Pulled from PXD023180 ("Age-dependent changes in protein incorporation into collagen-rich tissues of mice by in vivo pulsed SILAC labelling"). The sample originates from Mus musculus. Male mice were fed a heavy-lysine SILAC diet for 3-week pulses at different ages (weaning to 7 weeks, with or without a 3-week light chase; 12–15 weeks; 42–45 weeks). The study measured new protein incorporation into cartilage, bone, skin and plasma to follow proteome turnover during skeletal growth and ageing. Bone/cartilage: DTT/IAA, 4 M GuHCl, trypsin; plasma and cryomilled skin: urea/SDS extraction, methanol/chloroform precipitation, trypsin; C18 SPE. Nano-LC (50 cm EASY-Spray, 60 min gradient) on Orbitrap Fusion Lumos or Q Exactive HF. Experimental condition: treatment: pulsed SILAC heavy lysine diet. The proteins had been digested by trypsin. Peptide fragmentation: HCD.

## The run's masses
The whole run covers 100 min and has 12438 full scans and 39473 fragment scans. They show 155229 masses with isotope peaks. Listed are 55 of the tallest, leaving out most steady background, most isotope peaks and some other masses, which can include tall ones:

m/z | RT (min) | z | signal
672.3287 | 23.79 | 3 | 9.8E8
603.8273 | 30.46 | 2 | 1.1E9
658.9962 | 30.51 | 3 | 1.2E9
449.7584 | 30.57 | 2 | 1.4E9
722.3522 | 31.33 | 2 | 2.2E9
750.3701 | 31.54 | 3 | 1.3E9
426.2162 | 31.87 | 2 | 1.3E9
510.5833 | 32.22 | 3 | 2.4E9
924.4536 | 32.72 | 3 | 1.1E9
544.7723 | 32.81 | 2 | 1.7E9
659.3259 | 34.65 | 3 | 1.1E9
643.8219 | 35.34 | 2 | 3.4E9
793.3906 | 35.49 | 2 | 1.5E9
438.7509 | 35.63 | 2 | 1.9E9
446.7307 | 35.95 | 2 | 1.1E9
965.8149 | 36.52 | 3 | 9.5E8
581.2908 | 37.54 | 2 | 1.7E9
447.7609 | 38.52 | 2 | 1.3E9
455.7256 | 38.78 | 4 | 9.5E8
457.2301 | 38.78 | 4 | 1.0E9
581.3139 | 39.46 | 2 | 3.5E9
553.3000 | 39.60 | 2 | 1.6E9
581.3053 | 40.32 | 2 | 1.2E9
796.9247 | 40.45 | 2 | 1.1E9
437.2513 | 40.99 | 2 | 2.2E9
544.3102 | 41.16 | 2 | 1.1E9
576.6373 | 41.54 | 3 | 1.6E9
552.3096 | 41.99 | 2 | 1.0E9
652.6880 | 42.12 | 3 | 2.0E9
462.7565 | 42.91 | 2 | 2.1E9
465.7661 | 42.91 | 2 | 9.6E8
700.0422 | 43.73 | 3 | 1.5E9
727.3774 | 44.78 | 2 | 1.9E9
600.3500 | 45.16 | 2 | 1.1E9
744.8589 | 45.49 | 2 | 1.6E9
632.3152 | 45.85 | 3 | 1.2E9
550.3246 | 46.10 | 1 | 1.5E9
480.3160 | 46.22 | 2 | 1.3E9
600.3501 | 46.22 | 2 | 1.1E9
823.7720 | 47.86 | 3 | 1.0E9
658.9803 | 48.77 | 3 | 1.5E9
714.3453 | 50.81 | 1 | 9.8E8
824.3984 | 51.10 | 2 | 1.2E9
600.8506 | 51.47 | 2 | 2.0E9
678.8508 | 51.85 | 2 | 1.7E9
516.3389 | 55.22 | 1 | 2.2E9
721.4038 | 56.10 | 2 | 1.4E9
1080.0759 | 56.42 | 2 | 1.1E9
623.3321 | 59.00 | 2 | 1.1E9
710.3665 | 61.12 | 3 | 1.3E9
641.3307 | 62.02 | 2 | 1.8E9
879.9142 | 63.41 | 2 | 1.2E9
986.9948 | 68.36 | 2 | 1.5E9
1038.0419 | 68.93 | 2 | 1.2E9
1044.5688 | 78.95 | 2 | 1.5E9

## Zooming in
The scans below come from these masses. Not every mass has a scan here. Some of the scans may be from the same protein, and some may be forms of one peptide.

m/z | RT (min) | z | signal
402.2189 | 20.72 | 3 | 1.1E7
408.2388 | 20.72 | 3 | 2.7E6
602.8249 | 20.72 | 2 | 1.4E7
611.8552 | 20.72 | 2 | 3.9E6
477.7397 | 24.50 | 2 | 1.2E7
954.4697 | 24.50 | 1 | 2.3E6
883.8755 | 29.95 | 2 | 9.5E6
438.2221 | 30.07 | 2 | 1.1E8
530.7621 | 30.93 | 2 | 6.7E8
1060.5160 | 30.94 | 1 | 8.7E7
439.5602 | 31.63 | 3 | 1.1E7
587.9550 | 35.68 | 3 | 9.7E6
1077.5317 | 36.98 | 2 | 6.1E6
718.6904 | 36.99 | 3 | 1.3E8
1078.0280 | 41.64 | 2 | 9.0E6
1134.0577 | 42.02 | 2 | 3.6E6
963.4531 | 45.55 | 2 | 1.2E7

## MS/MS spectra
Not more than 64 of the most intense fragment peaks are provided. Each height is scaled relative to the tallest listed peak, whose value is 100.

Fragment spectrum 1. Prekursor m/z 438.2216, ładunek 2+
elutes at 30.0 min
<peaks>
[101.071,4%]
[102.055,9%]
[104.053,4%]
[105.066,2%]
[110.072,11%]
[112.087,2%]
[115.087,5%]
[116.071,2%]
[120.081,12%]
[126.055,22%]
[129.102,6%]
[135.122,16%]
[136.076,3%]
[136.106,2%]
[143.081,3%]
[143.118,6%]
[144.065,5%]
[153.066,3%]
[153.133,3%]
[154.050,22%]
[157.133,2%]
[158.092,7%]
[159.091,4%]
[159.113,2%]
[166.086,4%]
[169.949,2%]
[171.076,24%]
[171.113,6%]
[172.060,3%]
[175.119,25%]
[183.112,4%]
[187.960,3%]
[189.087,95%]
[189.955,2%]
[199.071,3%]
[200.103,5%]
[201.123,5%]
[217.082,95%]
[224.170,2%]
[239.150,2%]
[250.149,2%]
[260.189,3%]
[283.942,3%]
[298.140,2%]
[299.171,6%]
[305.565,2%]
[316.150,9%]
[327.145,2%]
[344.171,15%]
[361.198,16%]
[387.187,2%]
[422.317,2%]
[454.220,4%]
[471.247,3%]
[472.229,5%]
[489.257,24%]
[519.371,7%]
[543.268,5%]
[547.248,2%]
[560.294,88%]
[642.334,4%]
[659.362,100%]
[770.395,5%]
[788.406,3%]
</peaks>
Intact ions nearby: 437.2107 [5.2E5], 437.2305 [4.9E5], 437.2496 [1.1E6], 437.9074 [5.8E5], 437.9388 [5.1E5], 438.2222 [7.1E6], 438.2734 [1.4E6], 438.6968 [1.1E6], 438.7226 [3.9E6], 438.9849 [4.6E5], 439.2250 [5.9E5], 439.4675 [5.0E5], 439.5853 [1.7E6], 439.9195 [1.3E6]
Putative peptide: SEVAQWR
Chance of being right: 99%
Source protein: Myosin-4 (Myh4, Q5SX39) (or a close relative)
Matched peaks:
imm. Q	101.071
imm. E	102.055
imm. R-NH3	112.087
internal VA-CO	143.118
y1-NH3	158.092
imm. W	159.091
internal VA	171.113
y1	175.119
a2	189.087
b2-H2O	199.071
internal AQ	200.103
b2	217.082
b3-H2O	298.140
internal VAQ	299.171
b3	316.150
y2-NH3	344.171
y2	361.198
b4	387.187
y3-H2O	471.247
y3-NH3	472.229
y3	489.257
y4-NH3	543.268
y4	560.294
y5-NH3	642.334
y5	659.362
y6-H2O	770.395
y6	788.406

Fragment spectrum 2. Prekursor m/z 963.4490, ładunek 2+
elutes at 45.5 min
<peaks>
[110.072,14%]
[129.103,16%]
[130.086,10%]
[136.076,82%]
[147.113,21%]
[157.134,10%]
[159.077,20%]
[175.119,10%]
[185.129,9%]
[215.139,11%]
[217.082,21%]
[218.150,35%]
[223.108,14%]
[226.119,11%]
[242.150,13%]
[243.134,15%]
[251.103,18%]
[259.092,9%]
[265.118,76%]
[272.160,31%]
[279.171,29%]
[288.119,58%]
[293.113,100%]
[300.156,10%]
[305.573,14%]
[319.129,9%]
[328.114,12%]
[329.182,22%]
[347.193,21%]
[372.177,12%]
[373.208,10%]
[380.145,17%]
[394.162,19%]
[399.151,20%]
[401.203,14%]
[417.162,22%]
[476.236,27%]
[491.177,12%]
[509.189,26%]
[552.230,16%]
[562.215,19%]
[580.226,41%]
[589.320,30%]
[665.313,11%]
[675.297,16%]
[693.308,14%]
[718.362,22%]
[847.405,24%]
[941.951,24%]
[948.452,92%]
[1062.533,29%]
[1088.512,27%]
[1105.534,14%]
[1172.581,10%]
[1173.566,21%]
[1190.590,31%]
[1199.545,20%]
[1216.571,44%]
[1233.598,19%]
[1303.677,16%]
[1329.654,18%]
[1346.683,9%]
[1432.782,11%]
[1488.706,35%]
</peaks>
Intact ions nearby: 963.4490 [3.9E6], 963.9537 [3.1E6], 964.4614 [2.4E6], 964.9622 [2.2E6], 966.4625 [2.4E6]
Putative peptide: YETDAIQR(cit)TEELEEAK
Chance of being right: 90%
Source protein: Myosin-4 (Myh4, Q5SX39) (or a close relative)
Matched peaks:
y1-H2O	129.103
y1-NH3	130.086
imm. Y	136.076
y1	147.113
internal AI-CO	157.134
internal AI	185.129
internal EL-CO	215.139
internal TD	217.082
y2	218.150
internal IQ	242.150
internal EL	243.134
internal EE	259.092
a2	265.118
internal TDA	288.119
b2	293.113
internal DAI	300.156
y3-H2O	329.182
y3	347.193
internal EEL	372.177
b3	394.162
internal TDAI	401.203
internal ETDA	417.162
y4	476.236
b4-H2O	491.177
b4	509.189
a5	552.230
b5-H2O	562.215
b5	580.226
y5	589.320
a6	665.313
b6-H2O	675.297
b6	693.308
y6	718.362
y7	847.405
y8	948.452
y9-NH3	1088.512
y9	1105.534
y10-NH3	1216.571
y10	1233.598
y11-NH3	1329.654
y11	1346.683

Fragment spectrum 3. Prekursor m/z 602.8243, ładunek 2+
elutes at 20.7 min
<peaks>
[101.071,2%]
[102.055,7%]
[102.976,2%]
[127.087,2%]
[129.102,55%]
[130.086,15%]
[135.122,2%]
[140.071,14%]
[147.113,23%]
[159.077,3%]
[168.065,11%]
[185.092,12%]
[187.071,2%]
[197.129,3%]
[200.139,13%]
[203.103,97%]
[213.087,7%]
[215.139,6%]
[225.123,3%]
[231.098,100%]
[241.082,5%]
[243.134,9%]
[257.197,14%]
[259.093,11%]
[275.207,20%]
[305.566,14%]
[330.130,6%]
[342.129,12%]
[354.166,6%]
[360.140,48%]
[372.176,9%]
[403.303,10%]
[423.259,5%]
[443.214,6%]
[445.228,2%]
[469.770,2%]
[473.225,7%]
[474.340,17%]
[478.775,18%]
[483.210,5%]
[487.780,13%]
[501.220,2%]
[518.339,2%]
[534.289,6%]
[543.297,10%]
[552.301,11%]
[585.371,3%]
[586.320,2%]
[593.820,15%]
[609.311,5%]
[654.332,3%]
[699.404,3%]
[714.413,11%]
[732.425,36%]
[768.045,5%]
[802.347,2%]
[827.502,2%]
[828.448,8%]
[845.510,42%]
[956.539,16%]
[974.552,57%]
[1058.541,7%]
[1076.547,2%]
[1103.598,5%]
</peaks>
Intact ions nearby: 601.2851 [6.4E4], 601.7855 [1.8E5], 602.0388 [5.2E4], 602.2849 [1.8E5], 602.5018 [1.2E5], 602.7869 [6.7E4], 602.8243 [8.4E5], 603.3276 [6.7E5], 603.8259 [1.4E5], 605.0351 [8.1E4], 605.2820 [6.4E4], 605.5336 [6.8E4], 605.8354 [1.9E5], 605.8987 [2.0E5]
Putative peptide: TEELEEAKKK
Chance of being right: 99%
Source protein: Myosin-4 (Myh4, Q5SX39) (or a close relative)
Matched peaks:
imm. E	102.055
y1-H2O	129.102
y1-NH3	130.086
y1	147.113
internal AK	200.139
a2	203.103
b2-H2O	213.087
internal EL-CO	215.139
internal EL-H2O	225.123
b2	231.098
internal EE-H2O	241.082
internal EL	243.134
y2-H2O	257.197
internal EE	259.093
y2	275.207
internal EEA	330.130
b3-H2O	342.129
internal EEL-H2O	354.166
b3	360.140
internal EEL	372.176
y3	403.303
y7(2+)	423.259
internal LEEA	443.214
a4	445.228
b4	473.225
y4	474.340
y8-H2O(2+)	478.775
y8(2+)	487.780
internal EELE	501.220
y9-H2O(2+)	543.297
y9(2+)	552.301
y5-H2O	585.371
precursor-H2O(2+)	593.820
y6-H2O	714.413
y6	732.425
b7	802.347
y7-H2O	827.502
y7	845.510
y8-H2O	956.539
y8	974.552
b9	1058.541
y9	1103.598

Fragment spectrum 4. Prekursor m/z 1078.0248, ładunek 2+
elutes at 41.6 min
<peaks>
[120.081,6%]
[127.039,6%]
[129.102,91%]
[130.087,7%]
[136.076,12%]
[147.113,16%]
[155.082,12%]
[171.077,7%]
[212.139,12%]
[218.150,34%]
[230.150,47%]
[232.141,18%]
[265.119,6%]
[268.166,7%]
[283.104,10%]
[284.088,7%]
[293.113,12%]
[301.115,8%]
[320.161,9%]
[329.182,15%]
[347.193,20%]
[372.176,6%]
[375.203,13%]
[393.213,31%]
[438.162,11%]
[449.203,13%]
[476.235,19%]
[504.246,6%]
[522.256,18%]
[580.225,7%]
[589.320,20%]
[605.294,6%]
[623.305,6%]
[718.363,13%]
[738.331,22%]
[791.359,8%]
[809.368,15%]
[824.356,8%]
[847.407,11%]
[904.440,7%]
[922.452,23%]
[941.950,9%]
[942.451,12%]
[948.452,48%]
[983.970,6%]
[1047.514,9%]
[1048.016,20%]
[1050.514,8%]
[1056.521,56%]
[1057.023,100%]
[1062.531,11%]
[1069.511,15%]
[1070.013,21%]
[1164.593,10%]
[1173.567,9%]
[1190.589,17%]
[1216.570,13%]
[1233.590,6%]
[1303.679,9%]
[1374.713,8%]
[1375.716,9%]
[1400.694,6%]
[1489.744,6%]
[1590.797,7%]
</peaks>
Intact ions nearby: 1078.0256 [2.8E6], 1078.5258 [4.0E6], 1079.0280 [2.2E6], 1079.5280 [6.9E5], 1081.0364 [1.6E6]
Compared with scan 2, this peptide measures about 229.15 Da heavier. The peaks in common include scan 2's y2, y3, y4, y5, y6, y7, y8 and y10. Moved by the same mass: scan 2's b2 to 522.256 (b4 here), b3 to 623.305 (b5 here), b4 to 738.331 (b6 here), b5 to 809.368 (b7 here), b6 to 922.452 (b8 here).
Putative peptide: TKYETDAIQR(cit)TEELEEAK
Chance of being right: 90%
Source protein: Myosin-4 (Myh4, Q5SX39) (or a close relative)
Matched peaks:
y1-H2O	129.102
y1-NH3	130.087
imm. Y	136.076
y1	147.113
b2-H2O	212.139
y2	218.150
b2	230.150
internal YE-CO	265.119
internal YE	293.113
y3-H2O	329.182
y3	347.193
internal EEL	372.176
b3-H2O	375.203
b3	393.213
y4	476.235
b4-H2O	504.246
b4	522.256
y5	589.320
b5-H2O	605.294
b5	623.305
y6	718.363
b6	738.331
b7-H2O	791.359
b7	809.368
y7	847.407
b8-H2O	904.440
b8	922.452
y8	948.452
b9	1050.514
precursor-NH3(2+)	1069.511
precursor-NH3(2+) iso1	1070.013
y10-NH3	1216.570
y10	1233.590
y12-NH3	1400.694

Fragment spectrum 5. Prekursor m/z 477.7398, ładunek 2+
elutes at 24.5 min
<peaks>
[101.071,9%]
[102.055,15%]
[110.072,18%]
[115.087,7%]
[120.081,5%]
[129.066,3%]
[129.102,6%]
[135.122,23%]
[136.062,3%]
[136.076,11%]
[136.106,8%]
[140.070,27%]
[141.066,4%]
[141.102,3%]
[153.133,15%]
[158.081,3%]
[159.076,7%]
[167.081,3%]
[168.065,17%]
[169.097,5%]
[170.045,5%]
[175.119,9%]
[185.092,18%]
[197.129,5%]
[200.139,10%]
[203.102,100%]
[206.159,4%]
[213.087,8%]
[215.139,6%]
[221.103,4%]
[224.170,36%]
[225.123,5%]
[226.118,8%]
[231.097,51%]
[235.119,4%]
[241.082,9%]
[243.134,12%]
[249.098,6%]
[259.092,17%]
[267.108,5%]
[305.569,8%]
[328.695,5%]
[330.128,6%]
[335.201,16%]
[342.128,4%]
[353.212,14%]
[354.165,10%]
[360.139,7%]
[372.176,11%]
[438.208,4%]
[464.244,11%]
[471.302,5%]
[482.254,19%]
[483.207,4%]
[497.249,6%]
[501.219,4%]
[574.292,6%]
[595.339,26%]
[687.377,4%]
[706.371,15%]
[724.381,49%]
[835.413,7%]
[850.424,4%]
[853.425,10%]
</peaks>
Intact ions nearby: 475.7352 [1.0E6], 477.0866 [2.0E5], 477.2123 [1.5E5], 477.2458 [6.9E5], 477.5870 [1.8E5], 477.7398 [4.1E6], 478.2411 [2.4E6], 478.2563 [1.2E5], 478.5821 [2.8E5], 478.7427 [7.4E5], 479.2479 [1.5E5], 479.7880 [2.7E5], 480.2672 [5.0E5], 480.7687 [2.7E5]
Relative to scan 3, this peptide measures about 250.17 Da lighter. Shared peaks include scan 3's b2 and b3. Moved by the same mass: that scan's y3 to 153.133 (y1 here), y4 to 224.170 (y2 here), y6 to 482.254 (y4 here), y7 to 595.339 (y5 here), y8 to 724.381 (y6 here).
Putative peptide: TEELEEAK(+6)
Chance of being right: 99%
Source protein: Myosin-4 (Myh4, Q5SX39) (or a close relative)
Matched peaks:
imm. E	102.055
y1-H2O	135.122
y1-NH3	136.106
y1	153.133
a2	203.102
y2-H2O	206.159
b2-H2O	213.087
internal EL-CO	215.139
y2	224.170
internal EL-H2O	225.123
b2	231.097
internal EE-H2O	241.082
internal EL	243.134
internal EE	259.092
internal EEA	330.128
y3-H2O	335.201
b3-H2O	342.128
y3	353.212
internal EEL-H2O	354.165
b3	360.139
internal EEL	372.176
y4-H2O	464.244
y4	482.254
internal EELE	501.219
y5	595.339
y6-H2O	706.371
y6	724.381
y7-H2O	835.413
y7	853.425

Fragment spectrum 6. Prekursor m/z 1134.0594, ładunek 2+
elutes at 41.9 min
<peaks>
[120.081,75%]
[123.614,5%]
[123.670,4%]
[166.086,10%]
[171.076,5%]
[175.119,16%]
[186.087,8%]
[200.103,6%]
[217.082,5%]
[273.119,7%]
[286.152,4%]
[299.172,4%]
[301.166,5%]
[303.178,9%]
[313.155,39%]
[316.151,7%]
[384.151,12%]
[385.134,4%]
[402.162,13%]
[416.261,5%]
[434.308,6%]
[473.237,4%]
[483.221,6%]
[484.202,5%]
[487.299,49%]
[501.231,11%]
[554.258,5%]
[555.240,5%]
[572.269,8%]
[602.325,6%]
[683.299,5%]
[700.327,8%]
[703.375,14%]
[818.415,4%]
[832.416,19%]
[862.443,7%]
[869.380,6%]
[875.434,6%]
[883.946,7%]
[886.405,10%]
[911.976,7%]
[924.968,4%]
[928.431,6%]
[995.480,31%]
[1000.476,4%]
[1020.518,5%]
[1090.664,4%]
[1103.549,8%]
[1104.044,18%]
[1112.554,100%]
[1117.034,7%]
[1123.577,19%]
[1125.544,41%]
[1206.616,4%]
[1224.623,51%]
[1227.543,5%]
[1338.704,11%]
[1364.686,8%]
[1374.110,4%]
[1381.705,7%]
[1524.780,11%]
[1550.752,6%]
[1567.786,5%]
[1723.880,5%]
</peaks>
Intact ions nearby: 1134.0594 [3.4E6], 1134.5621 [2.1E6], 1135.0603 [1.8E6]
Putative peptide: ANSEVAQWR(cit)TKYETDAIQR
Chance of being right: 90%
Source protein: Myosin-4 (Myh4, Q5SX39) (or a close relative)
Matched peaks:
y1	175.119
b2	186.087
internal AQ	200.103
internal SE	217.082
b3	273.119
y2-NH3	286.152
internal VAQ	299.172
y2	303.178
internal SEV	316.151
b4-H2O	384.151
b4-NH3	385.134
b4	402.162
y3	416.261
a5	473.237
b5-H2O	483.221
b5-NH3	484.202
y4	487.299
b5	501.231
b6-H2O	554.258
b6-NH3	555.240
b6	572.269
y5	602.325
b7-NH3	683.299
b7	700.327
y6	703.375
y7	832.416
b8-NH3	869.380
y14-NH3(2+)	875.434
y14(2+)	883.946
b8	886.405
y15-NH3(2+)	924.968
y8	995.480
y9	1123.577
precursor-NH3(2+)	1125.544
y10-H2O	1206.616
y10	1224.623
y11-NH3	1364.686
y11	1381.705
y12-NH3	1550.752
y12	1567.786

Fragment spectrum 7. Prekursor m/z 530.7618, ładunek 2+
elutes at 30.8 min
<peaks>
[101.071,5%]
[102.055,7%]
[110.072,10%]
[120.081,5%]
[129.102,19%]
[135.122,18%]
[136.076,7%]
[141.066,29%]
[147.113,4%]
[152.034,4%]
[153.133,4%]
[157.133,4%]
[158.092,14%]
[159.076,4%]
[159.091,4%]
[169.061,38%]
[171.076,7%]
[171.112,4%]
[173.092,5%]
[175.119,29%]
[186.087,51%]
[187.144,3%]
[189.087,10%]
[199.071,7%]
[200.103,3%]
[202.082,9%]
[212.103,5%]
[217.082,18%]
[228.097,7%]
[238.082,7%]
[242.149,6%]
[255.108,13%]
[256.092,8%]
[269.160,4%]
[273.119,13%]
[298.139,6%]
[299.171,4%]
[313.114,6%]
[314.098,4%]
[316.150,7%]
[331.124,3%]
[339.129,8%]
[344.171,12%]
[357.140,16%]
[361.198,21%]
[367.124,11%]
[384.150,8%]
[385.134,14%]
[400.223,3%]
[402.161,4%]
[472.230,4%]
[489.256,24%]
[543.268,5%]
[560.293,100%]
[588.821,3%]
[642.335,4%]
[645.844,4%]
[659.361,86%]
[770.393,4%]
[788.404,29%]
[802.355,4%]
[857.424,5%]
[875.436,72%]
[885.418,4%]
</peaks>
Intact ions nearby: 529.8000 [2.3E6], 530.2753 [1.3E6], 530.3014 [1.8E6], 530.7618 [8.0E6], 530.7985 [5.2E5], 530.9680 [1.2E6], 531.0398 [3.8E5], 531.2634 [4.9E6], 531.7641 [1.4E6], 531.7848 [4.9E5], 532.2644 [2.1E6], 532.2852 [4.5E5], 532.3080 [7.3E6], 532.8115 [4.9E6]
Relative to scan 1, the neutral mass is about 185.08 Da heavier. The peaks in common include that scan's y1, y2, y3, y4, y5 and y6. Shifted by that mass: that scan's b2 to 402.161 (b4 here).
Putative peptide: ANSEVAQWR
Chance of being right: 99%
Source protein: Myosin-4 (Myh4, Q5SX39) (or a close relative)
Matched peaks:
imm. Q	101.071
imm. E	102.055
a2	158.092
imm. W	159.091
b2-NH3	169.061
internal VA	171.112
y1	175.119
b2	186.087
internal SE-CO	189.087
internal SE-H2O	199.071
internal AQ	200.103
internal NS	202.082
internal SE	217.082
b3-H2O	255.108
b3-NH3	256.092
b3	273.119
internal SEV-H2O	298.139
internal VAQ	299.171
internal NSE-H2O	313.114
internal SEV	316.150
internal NSE	331.124
y2-NH3	344.171
y2	361.198
b4-H2O	384.150
b4-NH3	385.134
b4	402.161
y3-NH3	472.230
y3	489.256
y4-NH3	543.268
y4	560.293
y5-NH3	642.335
y5	659.361
y6-H2O	770.393
y6	788.404
y7-H2O	857.424
y7	875.436

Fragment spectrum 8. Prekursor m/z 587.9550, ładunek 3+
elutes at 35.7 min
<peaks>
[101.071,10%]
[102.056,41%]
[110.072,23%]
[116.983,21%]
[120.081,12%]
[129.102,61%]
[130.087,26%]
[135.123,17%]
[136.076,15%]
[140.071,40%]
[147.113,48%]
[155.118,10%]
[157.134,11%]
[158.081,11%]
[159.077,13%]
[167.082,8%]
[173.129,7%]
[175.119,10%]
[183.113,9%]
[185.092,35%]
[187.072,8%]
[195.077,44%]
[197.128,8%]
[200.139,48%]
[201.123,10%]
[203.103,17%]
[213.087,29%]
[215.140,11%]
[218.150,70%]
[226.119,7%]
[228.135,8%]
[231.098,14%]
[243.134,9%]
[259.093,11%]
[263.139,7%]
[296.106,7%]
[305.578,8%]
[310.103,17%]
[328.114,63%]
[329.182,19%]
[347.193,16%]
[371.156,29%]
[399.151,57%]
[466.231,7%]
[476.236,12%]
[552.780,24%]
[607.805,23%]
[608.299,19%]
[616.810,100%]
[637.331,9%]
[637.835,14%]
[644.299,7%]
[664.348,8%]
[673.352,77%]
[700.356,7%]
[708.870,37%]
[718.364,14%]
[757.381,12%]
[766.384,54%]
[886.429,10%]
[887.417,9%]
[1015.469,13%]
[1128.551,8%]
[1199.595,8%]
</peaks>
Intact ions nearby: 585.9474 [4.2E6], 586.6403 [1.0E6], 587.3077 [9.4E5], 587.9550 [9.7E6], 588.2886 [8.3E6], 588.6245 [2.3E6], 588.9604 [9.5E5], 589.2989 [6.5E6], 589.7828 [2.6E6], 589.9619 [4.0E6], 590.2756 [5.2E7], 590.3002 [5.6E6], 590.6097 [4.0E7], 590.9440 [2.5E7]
Compared with scan 2, this peptide measures about 164.04 Da lighter. Recurring here: that scan's y1, y2, y3, y4 and y6.
Putative peptide: ETDAIQRTEELEEAK
Chance of being right: 99%
Source protein: Myosin-4 (Myh4, Q5SX39) (or a close relative)
Matched peaks:
imm. Q	101.071
a1	102.056
y1-H2O	129.102
y1-NH3	130.087
y1	147.113
internal DA-CO	159.077
internal DA	187.072
y2-H2O	200.139
y2-NH3	201.123
a2	203.103
b2-H2O	213.087
internal EL-CO	215.140
y2	218.150
b2	231.098
internal EL	243.134
internal EE	259.093
b3-H2O	328.114
y3-H2O	329.182
y3	347.193
b4-H2O	399.151
y4	476.236
y9(2+)	552.780
y10-H2O(2+)	607.805
y10-NH3(2+)	608.299
y10(2+)	616.810
y11-H2O(2+)	664.348
y11(2+)	673.352
y6-H2O	700.356
y12(2+)	708.870
y6	718.364
y13-H2O(2+)	757.381
y13(2+)	766.384

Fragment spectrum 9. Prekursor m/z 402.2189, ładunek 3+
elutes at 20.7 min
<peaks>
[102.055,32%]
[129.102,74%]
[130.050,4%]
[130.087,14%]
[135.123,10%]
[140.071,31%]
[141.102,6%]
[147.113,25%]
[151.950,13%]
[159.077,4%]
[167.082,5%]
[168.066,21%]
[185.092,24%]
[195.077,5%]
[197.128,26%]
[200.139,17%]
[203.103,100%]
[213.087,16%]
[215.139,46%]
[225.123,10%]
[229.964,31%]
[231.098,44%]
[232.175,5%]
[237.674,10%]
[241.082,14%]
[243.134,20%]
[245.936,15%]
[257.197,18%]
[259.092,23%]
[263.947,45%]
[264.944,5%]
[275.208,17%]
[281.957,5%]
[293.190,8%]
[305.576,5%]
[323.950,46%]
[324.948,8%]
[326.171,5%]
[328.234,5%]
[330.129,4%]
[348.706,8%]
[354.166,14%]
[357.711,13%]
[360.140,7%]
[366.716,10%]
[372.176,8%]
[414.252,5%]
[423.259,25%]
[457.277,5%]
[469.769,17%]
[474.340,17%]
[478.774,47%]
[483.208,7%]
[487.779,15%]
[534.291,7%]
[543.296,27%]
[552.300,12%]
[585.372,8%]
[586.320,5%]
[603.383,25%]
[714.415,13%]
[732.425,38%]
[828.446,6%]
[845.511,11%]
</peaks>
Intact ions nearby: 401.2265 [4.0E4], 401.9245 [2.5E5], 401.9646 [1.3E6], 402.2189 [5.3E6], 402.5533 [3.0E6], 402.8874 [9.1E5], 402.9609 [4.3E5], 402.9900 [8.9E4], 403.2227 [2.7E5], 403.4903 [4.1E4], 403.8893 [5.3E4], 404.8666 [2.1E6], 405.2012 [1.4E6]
Same neutral mass as scan 3, at another charge and at about the same time. The peaks in common include that scan's y1, y2, y4, y6, y7, y7(2+), y8(2+) and y9(2+).
Putative peptide: TEELEEAKKK
Chance of being right: 99%
Source protein: Myosin-4 (Myh4, Q5SX39) (or a close relative)
Matched peaks:
imm. E	102.055
y1-H2O	129.102
y1-NH3	130.087
y1	147.113
internal AK	200.139
a2	203.103
b2-H2O	213.087
internal EL-CO	215.139
internal EL-H2O	225.123
b2	231.098
y4(2+)	237.674
internal EE-H2O	241.082
internal EL	243.134
y2-H2O	257.197
internal EE	259.092
y2	275.208
y5-H2O(2+)	293.190
internal AKK	328.234
internal EEA	330.129
internal EEL-H2O	354.166
y6-H2O(2+)	357.711
b3	360.140
y6(2+)	366.716
internal EEL	372.176
y7-H2O(2+)	414.252
y7(2+)	423.259
internal EAKK	457.277
y4	474.340
y8-H2O(2+)	478.774
y8(2+)	487.779
y9-H2O(2+)	543.296
y9(2+)	552.300
y5-H2O	585.372
y5	603.383
y6-H2O	714.415
y6	732.425
y7	845.511

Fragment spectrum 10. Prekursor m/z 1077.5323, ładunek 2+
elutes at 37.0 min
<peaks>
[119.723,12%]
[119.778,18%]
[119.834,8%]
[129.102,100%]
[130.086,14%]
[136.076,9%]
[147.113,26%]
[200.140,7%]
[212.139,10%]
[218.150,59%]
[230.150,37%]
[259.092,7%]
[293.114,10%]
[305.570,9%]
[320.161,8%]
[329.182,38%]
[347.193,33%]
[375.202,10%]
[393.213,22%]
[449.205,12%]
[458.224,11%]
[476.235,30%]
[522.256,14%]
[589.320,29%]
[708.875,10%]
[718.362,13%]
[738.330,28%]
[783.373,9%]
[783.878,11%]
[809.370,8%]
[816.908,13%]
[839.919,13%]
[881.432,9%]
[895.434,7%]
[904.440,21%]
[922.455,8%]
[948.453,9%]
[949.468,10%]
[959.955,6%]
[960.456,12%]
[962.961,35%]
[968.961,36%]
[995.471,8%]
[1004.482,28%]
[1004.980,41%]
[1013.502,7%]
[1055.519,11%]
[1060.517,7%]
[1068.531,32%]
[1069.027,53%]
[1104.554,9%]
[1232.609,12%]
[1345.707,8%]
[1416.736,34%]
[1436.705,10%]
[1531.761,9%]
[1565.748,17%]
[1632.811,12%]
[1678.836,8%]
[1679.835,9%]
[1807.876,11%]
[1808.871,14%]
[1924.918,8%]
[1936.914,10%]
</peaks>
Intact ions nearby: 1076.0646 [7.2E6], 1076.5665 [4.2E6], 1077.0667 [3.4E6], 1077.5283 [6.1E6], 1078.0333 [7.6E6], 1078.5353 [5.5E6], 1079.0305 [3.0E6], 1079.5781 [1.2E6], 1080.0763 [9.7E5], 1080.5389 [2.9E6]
Against scan 4, this peptide measures about 0.98 Da lighter. The peaks in common include scan 4's b8, y1, y2, y3, y4, y5, y6 and y8. Moved by the same mass: that scan's y10 to 1232.609.
Putative peptide: TKYETDAIQRTEELEEAK
Chance of being right: 99%
Source protein: Myosin-4 (Myh4, Q5SX39) (or a close relative)
Matched peaks:
y1-H2O	129.102
y1-NH3	130.086
imm. Y	136.076
y1	147.113
y2-H2O	200.140
b2-H2O	212.139
y2	218.150
b2	230.150
internal EE	259.092
internal YE	293.114
y3-H2O	329.182
y3	347.193
b3-H2O	375.202
b3	393.213
y4-H2O	458.224
y4	476.235
b4	522.256
y5	589.320
y12(2+)	708.875
y6	718.362
b6	738.330
b13(2+)	783.373
b13(2+) iso1	783.878
b7	809.370
y14(2+)	816.908
b14(2+)	839.919
y15(2+)	881.432
b15-H2O(2+)	895.434
b15(2+)	904.440
b8	922.455
y8	948.453
b16-H2O(2+)	959.955
b16-NH3(2+)	960.456
y16(2+)	962.961
b16(2+)	968.961
b17-H2O(2+)	995.471
b17(2+)	1004.482
b17(2+) iso1	1004.980
precursor-H2O(2+)	1068.531
precursor-NH3(2+)	1069.027
y9	1104.554
y10	1232.609
y11	1345.707
y12	1416.736
b12	1436.705
y13	1531.761
b13	1565.748
y14	1632.811
b14	1678.836
b14 iso1	1679.835
b15	1807.876
b15 iso1	1808.871
y16	1924.918
b16	1936.914

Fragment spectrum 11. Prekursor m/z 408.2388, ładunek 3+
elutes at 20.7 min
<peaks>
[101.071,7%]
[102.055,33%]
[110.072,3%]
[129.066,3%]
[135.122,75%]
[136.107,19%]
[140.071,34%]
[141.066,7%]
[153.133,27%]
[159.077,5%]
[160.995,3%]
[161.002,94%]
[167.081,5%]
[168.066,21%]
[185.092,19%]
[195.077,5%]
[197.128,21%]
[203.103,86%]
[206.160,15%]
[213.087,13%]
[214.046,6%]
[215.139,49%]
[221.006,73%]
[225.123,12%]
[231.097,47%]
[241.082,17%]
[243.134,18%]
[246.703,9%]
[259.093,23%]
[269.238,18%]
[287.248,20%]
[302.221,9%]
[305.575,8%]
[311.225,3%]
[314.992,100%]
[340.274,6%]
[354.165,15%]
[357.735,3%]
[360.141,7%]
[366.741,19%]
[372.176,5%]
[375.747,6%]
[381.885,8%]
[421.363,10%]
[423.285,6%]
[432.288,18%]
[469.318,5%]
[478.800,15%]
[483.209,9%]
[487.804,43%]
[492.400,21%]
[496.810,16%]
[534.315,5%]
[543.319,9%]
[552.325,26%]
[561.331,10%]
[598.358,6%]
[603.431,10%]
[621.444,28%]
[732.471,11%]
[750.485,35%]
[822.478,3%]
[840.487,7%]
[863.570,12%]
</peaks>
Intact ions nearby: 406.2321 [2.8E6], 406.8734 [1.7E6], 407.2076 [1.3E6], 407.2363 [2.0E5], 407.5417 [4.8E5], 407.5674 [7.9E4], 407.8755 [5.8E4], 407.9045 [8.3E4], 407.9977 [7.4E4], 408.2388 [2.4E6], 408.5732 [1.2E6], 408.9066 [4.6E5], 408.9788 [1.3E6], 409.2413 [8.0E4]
Relative to scan 9, this peptide measures about 18.06 Da heavier. Recurring here: scan 9's b2 and b3. Moved by the same mass, divided by the ion's charge: that scan's y4 to 492.400, y4(2+) to 246.703, y5 to 621.444, y6 to 750.485, y6(2+) to 375.747.
Putative peptide: TEELEEAK(+6)K(+6)K(+6)
Chance of being right: 99%
Source protein: Myosin-4 (Myh4, Q5SX39) (or a close relative)
Matched peaks:
imm. E	102.055
y1-H2O	135.122
y1-NH3	136.107
y1	153.133
a2	203.103
b2-H2O	213.087
b2	231.097
y4(2+)	246.703
y2-H2O	269.238
y2	287.248
y5-H2O(2+)	302.221
y5(2+)	311.225
internal AK(+6)K(+6)	340.274
internal EEL-H2O	354.165
b3	360.141
y6-H2O(2+)	366.741
internal EEL	372.176
y6(2+)	375.747
y3	421.363
y7-H2O(2+)	423.285
y7(2+)	432.288
internal EAK(+6)K(+6)	469.318
y8-H2O(2+)	487.804
y4	492.400
y8(2+)	496.810
y9-H2O(2+)	552.325
y9(2+)	561.331
y5-H2O	603.431
y5	621.444
y6-H2O	732.471
y6	750.485
y7	863.570

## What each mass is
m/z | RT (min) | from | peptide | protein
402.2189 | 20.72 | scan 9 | TEELEEAKKK | Myh4 (or a close relative)
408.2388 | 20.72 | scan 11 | TEELEEAK(+6)K(+6)K(+6) | Myh4 (or a close relative)
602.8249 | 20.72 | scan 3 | TEELEEAKKK | Myh4 (or a close relative)
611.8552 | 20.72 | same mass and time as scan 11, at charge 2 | TEELEEAK(+6)K(+6)K(+6) | Myh4 (or a close relative)
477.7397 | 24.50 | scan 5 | TEELEEAK(+6) | Myh4 (or a close relative)
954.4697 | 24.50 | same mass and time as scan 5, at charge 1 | TEELEEAK(+6) | Myh4 (or a close relative)
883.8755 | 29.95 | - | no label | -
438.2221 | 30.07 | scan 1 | SEVAQWR | Myh4 (or a close relative)
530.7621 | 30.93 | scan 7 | ANSEVAQWR | Myh4 (or a close relative)
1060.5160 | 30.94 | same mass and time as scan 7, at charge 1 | ANSEVAQWR | Myh4 (or a close relative)
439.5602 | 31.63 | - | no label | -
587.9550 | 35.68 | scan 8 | ETDAIQRTEELEEAK | Myh4 (or a close relative)
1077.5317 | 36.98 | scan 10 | TKYETDAIQRTEELEEAK | Myh4 (or a close relative)
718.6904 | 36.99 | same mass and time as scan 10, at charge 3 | TKYETDAIQRTEELEEAK | Myh4 (or a close relative)
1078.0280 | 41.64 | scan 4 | TKYETDAIQR(cit)TEELEEAK | Myh4 (or a close relative)
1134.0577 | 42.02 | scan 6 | ANSEVAQWR(cit)TKYETDAIQR | Myh4 (or a close relative)
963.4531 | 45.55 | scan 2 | YETDAIQR(cit)TEELEEAK | Myh4 (or a close relative)

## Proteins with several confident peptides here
- Scans 1, 2, 3, 4, 5, 6, 7, 8, 9, 10 and 11: 8 peptides of Myosin-4 (Myh4, Q5SX39). These scans cover residues 1368-1396 of its 1939 residues. Each could also come from a close relative.